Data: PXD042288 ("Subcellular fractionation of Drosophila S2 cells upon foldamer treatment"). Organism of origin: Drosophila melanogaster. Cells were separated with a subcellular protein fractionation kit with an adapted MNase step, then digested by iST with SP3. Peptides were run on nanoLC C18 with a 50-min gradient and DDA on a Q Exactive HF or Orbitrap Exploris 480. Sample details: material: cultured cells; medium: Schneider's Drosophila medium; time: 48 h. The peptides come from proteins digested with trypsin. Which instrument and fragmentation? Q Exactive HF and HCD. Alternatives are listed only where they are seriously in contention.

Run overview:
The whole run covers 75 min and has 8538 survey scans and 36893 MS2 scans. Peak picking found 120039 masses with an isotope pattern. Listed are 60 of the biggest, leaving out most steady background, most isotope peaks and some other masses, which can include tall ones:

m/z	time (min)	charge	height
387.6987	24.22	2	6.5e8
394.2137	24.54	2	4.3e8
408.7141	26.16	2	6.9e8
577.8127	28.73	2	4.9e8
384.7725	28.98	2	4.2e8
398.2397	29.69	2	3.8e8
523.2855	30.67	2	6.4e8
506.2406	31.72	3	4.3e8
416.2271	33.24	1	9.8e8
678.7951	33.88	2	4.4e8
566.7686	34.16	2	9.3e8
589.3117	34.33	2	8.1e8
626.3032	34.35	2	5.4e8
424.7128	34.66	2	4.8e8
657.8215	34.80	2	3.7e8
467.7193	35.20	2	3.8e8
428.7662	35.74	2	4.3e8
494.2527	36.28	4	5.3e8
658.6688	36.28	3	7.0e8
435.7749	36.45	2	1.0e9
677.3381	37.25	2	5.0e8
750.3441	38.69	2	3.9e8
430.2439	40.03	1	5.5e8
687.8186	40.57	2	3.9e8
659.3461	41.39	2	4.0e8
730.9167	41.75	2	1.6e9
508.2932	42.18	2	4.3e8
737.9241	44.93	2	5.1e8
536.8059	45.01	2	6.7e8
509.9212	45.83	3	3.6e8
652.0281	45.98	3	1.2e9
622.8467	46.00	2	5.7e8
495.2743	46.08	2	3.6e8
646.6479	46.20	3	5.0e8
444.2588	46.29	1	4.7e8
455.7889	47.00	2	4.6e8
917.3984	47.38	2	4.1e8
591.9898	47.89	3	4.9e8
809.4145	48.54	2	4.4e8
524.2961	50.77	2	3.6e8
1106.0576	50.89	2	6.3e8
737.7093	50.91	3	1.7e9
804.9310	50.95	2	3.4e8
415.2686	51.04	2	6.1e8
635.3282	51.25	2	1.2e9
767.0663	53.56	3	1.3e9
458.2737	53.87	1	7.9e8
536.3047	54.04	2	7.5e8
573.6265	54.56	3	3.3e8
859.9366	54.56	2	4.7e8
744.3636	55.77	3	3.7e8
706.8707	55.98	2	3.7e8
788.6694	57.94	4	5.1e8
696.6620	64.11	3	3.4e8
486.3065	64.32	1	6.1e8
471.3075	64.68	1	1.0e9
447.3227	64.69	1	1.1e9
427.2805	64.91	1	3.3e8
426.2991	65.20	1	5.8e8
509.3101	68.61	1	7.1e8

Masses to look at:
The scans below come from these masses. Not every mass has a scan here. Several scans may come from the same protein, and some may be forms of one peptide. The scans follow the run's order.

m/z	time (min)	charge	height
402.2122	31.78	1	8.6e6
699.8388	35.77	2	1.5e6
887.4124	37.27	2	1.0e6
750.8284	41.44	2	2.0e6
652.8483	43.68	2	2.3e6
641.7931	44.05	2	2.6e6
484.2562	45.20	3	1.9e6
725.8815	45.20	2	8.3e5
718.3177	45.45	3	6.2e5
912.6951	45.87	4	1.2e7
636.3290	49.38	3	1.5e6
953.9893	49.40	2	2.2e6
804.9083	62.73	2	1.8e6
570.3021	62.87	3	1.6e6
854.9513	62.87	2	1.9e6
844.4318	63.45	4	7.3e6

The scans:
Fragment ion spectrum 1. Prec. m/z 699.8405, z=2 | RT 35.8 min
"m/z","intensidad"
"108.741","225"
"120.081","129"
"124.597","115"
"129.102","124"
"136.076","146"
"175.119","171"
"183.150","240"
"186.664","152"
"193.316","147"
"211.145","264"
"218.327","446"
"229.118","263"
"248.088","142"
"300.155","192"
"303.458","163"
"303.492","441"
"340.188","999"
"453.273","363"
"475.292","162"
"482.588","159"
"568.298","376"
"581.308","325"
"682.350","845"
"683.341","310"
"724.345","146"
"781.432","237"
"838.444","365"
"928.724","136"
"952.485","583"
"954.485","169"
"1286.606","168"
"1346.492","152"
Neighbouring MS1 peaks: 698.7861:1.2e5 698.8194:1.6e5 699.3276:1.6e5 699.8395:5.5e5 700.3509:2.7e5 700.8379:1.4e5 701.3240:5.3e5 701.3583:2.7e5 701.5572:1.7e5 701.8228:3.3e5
Interpreted peaks:
- 682.350: y6
- 952.485: y9
- 838.444: y8
- 581.308: y5
- 229.118: b2
- 781.432: y7
- 300.155: b3
- 175.119: y1
- 136.076: immonium Y
Top candidate: IDAM(+15.99)NGVTGSYVR
Match probability: 0.99

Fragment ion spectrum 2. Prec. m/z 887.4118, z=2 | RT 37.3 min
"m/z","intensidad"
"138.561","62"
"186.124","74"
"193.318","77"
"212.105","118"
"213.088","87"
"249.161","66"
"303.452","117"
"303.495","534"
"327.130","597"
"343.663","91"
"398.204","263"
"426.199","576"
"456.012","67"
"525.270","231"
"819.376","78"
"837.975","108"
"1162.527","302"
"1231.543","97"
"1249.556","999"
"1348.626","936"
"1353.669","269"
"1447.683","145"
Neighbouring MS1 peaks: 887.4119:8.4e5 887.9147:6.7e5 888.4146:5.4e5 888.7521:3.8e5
Interpreted peaks:
- 1249.556: y11
- 1348.626: y12
- 327.130: b3
- 426.199: b4
- 1162.527: y10
- 398.204: a4
- 525.270: b5
- 1447.683: y13
- 212.105: internal PN
- 1231.543: y11-H2O
- 213.088: b2
- 819.376: y7
Top candidate: DPNVVSSQQEEDDIAK
Match probability: 0.90

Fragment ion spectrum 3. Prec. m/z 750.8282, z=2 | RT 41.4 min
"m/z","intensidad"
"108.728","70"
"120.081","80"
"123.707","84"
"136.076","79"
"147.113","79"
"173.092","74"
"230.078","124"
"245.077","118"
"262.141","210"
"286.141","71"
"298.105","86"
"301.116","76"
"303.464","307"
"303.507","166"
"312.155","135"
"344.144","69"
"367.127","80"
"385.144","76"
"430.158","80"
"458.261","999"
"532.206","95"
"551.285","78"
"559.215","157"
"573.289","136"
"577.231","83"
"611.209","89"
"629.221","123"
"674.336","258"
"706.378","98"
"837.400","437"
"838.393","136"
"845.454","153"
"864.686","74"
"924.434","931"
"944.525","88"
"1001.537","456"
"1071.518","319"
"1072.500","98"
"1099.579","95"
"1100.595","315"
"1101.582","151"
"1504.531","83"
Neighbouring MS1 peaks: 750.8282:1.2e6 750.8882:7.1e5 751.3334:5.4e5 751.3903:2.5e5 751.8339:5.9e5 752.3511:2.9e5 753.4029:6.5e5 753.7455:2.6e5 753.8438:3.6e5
Interpreted peaks:
- 458.261: y4
- 924.434: y8
- 837.400: y7
- 674.336: y6
- 262.141: y2
- 559.215: b5-H2O
- 573.289: y5
- 312.155: internal DPV
- 230.078: internal DN
- 298.105: b3-H2O
- 577.231: b5
- 120.081: immonium F
- 430.158: b4
- 136.076: immonium Y
- 147.113: y1
- 301.116: internal ADN
- 173.092: a2
Top candidate: EADNFSYTDPVDK
Match probability: 0.99

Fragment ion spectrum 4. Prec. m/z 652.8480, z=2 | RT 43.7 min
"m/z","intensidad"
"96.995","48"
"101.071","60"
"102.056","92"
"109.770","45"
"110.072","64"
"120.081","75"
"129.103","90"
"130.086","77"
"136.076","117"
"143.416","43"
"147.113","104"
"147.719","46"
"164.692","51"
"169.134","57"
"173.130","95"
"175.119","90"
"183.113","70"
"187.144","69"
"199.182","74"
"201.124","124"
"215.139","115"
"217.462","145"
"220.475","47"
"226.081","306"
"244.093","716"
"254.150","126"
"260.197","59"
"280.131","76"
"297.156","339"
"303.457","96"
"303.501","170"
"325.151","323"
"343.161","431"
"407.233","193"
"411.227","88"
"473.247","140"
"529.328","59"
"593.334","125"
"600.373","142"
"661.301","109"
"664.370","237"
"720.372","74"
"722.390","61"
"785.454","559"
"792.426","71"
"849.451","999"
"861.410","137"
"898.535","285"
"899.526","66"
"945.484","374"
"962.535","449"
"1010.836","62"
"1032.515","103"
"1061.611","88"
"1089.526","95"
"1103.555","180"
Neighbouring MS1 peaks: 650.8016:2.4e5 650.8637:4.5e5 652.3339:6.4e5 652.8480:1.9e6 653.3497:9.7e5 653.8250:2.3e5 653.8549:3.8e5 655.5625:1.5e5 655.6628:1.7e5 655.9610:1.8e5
Interpreted peaks:
- 849.451: y8
- 244.093: b2
- 785.454: y8-CH4SO
- 962.535: y9
- 343.161: b3
- 325.151: b3-H2O
- 226.081: b2-H2O
- 898.535: y9-CH4SO
- 664.370: y6
- 407.233: y3
- 600.373: y6-CH4SO
- 593.334: y5
- 147.113: y1
- 102.056: a1
- 129.103: y1-H2O
- 1061.611: y10
- 130.086: y1-NH3
- 792.426: y7
- 101.071: immonium Q
- 260.197: y2
Top candidate: ENVLGQASVM(+15.99)LK
Match probability: 0.99

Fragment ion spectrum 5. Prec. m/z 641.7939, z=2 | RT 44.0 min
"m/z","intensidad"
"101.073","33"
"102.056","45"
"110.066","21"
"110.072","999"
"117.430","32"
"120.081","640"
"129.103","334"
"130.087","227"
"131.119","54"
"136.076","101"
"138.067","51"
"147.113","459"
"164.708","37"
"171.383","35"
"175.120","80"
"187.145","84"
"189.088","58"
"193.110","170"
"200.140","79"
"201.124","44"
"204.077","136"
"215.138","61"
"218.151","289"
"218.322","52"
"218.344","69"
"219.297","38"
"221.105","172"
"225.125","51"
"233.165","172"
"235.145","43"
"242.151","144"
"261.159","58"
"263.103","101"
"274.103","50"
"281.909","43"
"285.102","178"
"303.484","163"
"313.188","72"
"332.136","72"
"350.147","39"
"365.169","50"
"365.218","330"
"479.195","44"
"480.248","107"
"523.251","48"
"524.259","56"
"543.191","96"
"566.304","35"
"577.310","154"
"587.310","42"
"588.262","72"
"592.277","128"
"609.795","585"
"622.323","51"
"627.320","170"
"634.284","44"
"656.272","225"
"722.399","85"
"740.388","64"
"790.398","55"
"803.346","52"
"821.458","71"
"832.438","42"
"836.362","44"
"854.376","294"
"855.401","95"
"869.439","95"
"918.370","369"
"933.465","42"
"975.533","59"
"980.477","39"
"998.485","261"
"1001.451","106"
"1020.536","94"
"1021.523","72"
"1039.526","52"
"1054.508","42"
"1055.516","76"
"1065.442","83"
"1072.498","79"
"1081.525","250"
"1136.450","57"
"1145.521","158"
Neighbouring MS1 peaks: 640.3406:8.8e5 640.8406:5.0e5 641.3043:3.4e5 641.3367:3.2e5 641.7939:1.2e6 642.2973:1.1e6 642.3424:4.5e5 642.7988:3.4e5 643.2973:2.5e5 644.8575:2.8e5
Interpreted peaks:
- 110.072: immonium H
- 120.081: immonium F
- 609.795: prec-CH4SO 2+
- 147.113: y1
- 918.370: b7
- 129.103: y1-H2O
- 365.218: y3
- 854.376: b7-CH4SO
- 218.151: y2
- 998.485: y8
- 1081.525: y9-CH4SO
- 130.087: y1-NH3
- 656.272: b5
- 285.102: b2
- 221.105: b2-CH4SO
- 233.165: internal IF-CO
- 627.320: y5
- 1145.521: y9
- 592.277: b5-CH4SO
- 480.248: y4
- 263.103: internal FD
- 543.191: b4
- 869.439: y7
- 722.399: y6-H2O
- 1065.442: b8
- 200.140: y2-H2O
- 740.388: y6
- 261.159: internal IF
- 1136.450: b9
- 803.346: b6
- 102.056: immonium E
- 201.124: y2-NH3
- 350.147: b3-CH4SO
- 980.477: y8-H2O
Top candidate: HM(+15.99)EEIFDFAK
Match probability: 0.99

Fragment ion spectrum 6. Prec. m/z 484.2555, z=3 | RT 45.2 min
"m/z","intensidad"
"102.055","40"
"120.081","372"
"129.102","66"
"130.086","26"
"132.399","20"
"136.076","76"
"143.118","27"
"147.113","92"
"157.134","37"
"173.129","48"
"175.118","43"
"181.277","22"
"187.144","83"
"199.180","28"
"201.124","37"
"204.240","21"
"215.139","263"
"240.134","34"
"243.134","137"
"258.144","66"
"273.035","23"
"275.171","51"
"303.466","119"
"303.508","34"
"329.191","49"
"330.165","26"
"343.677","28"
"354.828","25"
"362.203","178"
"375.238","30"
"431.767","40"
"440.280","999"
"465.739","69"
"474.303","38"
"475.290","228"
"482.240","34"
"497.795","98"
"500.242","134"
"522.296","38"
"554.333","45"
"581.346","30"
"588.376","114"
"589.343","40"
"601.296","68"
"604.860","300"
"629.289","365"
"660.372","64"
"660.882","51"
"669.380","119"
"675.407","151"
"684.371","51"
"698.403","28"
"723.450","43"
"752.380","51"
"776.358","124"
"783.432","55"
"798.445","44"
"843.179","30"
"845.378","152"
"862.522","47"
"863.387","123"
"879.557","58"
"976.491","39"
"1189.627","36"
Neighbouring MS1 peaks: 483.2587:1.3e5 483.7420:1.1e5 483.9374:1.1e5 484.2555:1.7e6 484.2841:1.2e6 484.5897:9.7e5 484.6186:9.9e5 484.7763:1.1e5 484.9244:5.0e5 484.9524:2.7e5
Interpreted peaks:
- 120.081: immonium F
- 629.289: b5
- 475.290: y4
- 362.203: y3
- 845.378: b7-H2O
- 675.407: y6
- 500.242: b4
- 776.358: b6
- 863.387: b7
- 588.376: y5
- 147.113: y1
- 601.296: a5
- 129.102: y1-H2O
- 258.144: y2-NH3
- 275.171: y2
- 102.055: a1
- 976.491: b8
- 482.240: b4-H2O
- 130.086: y1-NH3
Top candidate: ERVDEFSLLSQK
Match probability: 0.99

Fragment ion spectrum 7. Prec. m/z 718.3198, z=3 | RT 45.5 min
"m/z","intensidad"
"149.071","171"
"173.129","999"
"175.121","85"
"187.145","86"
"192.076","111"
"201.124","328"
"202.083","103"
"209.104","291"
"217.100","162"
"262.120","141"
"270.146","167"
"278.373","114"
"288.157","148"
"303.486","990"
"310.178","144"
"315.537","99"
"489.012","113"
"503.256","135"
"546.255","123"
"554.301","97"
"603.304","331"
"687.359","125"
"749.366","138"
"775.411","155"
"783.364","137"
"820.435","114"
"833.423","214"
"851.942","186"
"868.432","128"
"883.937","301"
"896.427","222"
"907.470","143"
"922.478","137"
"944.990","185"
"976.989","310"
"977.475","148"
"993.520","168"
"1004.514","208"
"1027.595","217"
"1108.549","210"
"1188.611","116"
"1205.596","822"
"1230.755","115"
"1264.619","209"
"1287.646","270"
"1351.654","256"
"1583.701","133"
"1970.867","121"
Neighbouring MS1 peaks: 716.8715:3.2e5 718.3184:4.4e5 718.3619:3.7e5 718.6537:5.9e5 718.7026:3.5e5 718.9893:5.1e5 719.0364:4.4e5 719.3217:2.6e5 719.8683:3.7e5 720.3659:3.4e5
Interpreted peaks:
- 1205.596: y10
- 603.304: y10 2+
- 1108.549: y9
- 993.520: y8
- 775.411: y6
- 310.178: y2
- 262.120: b2
- 922.478: y7
Top candidate: FNC[+58.0055]ENGGPAPDAFTNHIYK
Match probability: 0.90
Further peaks fit a co-eluting peptide: TVSVTSNLSSDELM(+15.99)EQLRK/3 at m/z 718.36, with b2 201.124, b3 288.157, y6 820.435, y10 1264.619, y11 1351.654

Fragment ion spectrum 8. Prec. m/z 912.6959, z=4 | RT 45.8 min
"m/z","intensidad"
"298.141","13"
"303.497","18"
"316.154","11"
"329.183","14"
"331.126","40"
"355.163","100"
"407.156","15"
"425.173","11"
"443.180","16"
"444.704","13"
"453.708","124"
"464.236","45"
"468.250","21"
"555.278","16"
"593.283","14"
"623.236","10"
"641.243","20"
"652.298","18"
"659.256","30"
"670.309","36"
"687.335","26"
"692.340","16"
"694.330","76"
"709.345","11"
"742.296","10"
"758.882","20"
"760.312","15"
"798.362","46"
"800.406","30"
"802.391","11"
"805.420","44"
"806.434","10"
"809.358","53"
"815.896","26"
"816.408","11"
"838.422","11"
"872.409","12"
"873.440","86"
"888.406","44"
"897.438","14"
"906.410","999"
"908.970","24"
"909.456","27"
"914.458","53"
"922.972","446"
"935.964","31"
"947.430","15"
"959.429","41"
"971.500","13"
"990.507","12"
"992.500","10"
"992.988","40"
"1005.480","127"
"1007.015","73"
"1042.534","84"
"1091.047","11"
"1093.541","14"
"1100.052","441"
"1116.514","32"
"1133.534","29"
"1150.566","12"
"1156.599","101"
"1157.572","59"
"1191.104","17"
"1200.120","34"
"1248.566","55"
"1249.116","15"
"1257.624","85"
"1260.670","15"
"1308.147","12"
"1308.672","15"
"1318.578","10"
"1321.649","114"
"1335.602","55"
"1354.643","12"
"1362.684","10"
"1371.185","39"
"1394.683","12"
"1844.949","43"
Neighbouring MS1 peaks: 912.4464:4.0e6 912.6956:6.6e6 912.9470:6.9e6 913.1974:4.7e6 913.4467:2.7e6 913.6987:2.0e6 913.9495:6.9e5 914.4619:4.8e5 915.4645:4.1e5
Interpreted peaks: none
Top candidate: unknown

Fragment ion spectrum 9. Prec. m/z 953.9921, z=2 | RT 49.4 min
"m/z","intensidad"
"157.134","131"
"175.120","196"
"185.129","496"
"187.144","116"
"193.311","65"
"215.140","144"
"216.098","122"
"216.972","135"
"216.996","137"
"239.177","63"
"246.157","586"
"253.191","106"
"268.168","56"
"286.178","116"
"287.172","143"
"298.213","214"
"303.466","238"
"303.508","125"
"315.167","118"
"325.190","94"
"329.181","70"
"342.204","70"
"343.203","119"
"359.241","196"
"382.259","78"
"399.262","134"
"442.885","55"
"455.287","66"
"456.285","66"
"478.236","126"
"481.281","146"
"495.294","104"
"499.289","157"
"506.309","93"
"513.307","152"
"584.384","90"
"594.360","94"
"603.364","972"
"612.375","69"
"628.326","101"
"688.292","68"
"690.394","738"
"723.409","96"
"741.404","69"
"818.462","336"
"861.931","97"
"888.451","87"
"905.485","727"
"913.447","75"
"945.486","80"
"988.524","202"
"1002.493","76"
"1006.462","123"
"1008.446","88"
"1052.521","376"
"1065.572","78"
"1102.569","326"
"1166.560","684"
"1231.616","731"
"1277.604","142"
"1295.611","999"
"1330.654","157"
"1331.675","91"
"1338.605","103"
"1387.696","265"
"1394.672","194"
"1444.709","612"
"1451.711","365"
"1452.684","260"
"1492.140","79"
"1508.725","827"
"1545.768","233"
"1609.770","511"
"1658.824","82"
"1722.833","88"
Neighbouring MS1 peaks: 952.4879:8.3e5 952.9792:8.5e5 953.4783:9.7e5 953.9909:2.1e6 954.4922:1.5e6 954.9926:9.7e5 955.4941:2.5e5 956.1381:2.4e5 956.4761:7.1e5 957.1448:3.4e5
Interpreted peaks:
- 1295.611: y11
- 603.364: y5
- 1508.725: y14
- 690.394: y6
- 1231.616: y11-CH4SO
- 905.485: y8
- 1166.560: y10
- 246.157: y2
- 1609.770: y15
- 185.129: b2
- 1052.521: y9
- 1451.711: y13
- 818.462: y7
- 1102.569: y10-CH4SO
- 1387.696: y13-CH4SO
- 1545.768: y15-CH4SO
- 298.213: b3
- 988.524: y9-CH4SO
- 175.120: y1
- 359.241: y3
- 1394.672: y12
- 513.307: b6
- 215.140: internal LT
- 1277.604: y11-H2O
- 399.262: b4
- 157.134: a2
- 216.098: internal SQ
- 315.167: internal TGGV
- 286.178: internal ALT
- 187.144: internal LT-CO
- 495.294: b6-H2O
- 861.931: y16 2+
- 723.409: b8-H2O
- 594.360: b7-H2O
- 506.309: y4
- 1722.833: y16
- 888.451: y8-NH3
- 945.486: prec-NH3 2+
- 1002.493: b10
- 329.181: internal LTGG
- 612.375: b7
- 456.285: b5
- 268.168: internal ALT-H2O
Top candidate: IALTGGVENM(+15.99)SQSPFIAR
Match probability: 0.99

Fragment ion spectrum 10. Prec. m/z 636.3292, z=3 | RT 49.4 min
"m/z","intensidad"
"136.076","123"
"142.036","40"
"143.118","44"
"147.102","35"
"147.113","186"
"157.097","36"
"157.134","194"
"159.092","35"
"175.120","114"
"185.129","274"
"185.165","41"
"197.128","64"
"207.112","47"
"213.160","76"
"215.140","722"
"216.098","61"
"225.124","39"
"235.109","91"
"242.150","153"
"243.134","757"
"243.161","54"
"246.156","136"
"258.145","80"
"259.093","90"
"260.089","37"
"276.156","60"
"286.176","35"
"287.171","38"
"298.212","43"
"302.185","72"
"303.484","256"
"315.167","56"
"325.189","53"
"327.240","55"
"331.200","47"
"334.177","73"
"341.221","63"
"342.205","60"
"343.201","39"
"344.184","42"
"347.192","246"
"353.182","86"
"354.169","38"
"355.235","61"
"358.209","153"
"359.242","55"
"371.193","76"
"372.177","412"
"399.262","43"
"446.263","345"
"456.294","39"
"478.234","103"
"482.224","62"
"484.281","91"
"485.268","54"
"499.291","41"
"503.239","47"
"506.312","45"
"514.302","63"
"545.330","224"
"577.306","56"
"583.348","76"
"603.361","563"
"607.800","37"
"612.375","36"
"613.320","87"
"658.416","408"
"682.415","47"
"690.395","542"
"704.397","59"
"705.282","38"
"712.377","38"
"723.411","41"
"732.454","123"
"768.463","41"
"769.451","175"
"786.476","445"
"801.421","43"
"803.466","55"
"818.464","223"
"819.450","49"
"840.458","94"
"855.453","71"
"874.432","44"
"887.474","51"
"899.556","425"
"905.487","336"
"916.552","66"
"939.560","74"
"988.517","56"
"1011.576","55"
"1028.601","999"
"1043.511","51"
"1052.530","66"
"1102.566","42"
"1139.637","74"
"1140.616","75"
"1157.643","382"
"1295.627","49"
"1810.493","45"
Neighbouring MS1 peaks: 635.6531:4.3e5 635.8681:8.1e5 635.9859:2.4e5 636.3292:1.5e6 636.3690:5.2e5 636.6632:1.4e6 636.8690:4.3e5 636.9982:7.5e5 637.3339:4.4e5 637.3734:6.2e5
The same neutral mass as scan 9, at another charge and at about the same time. Shared peaks include scan 9's y3, y4, y5, y6, y7, y8, y9 and y11.
Interpreted peaks:
- 603.361: y5
- 690.395: y6
- 905.487: y8
- 185.129: b2
- 818.464: y7
- 157.134: a2
- 246.156: y2
- 175.120: y1
- 302.185: y5 2+
- 855.453: b9
- 1052.530: y9
- 216.098: internal TGG
- 315.167: internal TGGV
- 359.242: y3
- 887.474: y8-H2O
- 1295.627: y11
- 506.312: y4
- 399.262: b4
- 801.421: y7-NH3
- 298.212: b3
- 1102.566: y10-CH4SO
- 723.411: b8-H2O
- 343.201: internal ALTG
- 612.375: b7
- 286.176: internal ALT
Top candidate: IALTGGVENM(+15.99)SQSPFIAR
Match probability: 0.99
Further peaks fit a co-eluting peptide: IEELQLVVAEK/2 at m/z 635.87, with y1 147.113, b2 243.134, y2 276.156, y3 347.192, b3 372.177, y4 446.263, y5 545.330, b5 613.320, y6 658.416, y7 786.476, y8 899.556, y9 1028.601, y10 1157.643

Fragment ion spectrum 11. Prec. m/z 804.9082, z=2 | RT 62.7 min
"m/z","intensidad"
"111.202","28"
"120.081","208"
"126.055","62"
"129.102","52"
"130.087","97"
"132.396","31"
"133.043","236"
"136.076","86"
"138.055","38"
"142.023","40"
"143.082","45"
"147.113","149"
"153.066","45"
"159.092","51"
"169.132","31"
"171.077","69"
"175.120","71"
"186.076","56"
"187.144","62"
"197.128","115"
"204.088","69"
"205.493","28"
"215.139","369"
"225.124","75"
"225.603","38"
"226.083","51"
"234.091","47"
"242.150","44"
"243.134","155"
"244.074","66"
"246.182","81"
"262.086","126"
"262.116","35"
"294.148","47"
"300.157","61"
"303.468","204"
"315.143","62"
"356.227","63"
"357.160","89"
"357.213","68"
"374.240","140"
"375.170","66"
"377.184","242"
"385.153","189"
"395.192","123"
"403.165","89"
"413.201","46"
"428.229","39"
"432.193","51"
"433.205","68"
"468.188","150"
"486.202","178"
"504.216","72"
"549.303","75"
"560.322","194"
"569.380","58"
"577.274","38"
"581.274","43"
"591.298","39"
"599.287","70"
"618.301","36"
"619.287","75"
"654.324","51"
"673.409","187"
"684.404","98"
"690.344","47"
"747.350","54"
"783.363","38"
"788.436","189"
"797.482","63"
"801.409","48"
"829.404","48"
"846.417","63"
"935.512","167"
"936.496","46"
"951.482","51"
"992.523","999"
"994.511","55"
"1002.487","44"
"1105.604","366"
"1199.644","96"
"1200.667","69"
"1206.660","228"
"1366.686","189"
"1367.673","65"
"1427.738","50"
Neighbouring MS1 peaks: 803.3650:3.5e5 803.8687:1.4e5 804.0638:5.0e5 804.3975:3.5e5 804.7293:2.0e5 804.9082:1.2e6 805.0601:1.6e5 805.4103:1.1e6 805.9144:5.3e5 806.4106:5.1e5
Interpreted peaks: none
Top candidate: no peptide assigned

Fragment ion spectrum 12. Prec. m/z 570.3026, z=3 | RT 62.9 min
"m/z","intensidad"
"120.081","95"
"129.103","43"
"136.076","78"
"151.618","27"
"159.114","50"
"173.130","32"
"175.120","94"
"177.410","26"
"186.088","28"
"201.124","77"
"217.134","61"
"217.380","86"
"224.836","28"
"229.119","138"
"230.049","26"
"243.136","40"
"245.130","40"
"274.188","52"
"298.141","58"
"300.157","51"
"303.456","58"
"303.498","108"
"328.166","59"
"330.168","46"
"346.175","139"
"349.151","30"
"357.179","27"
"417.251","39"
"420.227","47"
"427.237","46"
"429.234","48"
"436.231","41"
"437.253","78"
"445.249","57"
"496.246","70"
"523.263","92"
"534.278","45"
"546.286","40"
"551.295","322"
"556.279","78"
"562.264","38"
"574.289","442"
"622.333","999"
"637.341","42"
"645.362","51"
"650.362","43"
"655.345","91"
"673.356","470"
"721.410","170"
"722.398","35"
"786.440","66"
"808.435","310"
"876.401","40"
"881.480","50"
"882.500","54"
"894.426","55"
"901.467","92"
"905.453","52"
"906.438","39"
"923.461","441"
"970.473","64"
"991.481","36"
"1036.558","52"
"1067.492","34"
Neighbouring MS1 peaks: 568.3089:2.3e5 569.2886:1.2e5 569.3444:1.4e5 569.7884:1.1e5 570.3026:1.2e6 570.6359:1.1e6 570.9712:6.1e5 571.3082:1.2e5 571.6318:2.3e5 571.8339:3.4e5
Interpreted peaks:
- 622.333: y5
- 673.356: b6
- 574.289: b5
- 923.461: y8
- 551.295: y4
- 808.435: y7
- 721.410: y6
- 346.175: b3
- 229.119: internal VE
- 120.081: immonium F
- 175.120: y1
- 901.467: b8
- 655.345: b6-H2O
- 556.279: b5-H2O
- 437.253: y3
- 136.076: immonium Y
- 201.124: internal TV
- 786.440: b7
- 217.134: a2
- 328.166: b3-H2O
- 445.249: b4
- 274.188: y2
- 905.453: y8-H2O
- 1036.558: y9
- 645.362: a6
- 429.234: internal TVEV
- 420.227: y3-NH3
- 427.237: b4-H2O
- 330.168: internal TVE
- 245.130: b2
- 906.438: y8-NH3
- 417.251: a4
- 173.130: internal TV-CO
- 349.151: internal ANY
- 186.088: internal AN
Top candidate: PFTVEVIDSVANYVR
Match probability: 0.99

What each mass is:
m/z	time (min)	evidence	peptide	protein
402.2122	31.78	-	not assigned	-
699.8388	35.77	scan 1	IDAM(+15.99)NGVTGSYVR	Pgm1
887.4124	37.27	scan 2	DPNVVSSQQEEDDIAK	Stam
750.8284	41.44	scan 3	EADNFSYTDPVDK	Pgm1
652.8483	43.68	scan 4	ENVLGQASVM(+15.99)LK	Pgm1
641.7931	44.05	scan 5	HM(+15.99)EEIFDFAK	Pgm1
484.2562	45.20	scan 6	ERVDEFSLLSQK	Acaa
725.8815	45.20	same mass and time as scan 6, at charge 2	ERVDEFSLLSQK	Acaa
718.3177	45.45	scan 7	FNC[+58.0055]ENGGPAPDAFTNHIYK	Pgm1
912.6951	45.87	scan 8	not assigned	-
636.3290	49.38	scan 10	IALTGGVENM(+15.99)SQSPFIAR	Acaa
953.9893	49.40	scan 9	IALTGGVENM(+15.99)SQSPFIAR	Acaa
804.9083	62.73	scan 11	not assigned	-
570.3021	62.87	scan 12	PFTVEVIDSVANYVR	Pgm1
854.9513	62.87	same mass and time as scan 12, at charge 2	PFTVEVIDSVANYVR	Pgm1
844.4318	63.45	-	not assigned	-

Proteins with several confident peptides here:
- Scans 1, 3, 4, 5, 7 and 12: 6 peptides of Phosphoglucomutase 1 (Pgm1, Q9VUY9). These scans cover residues 130-148, 180-204, 222-234, 470-482 and 524-535 of its 560 residues.
- Scans 6, 9 and 10: 2 peptides of HL08109p (Acaa, Q9VL70). These scans cover residues 115-132 and 179-190 of its 398 residues.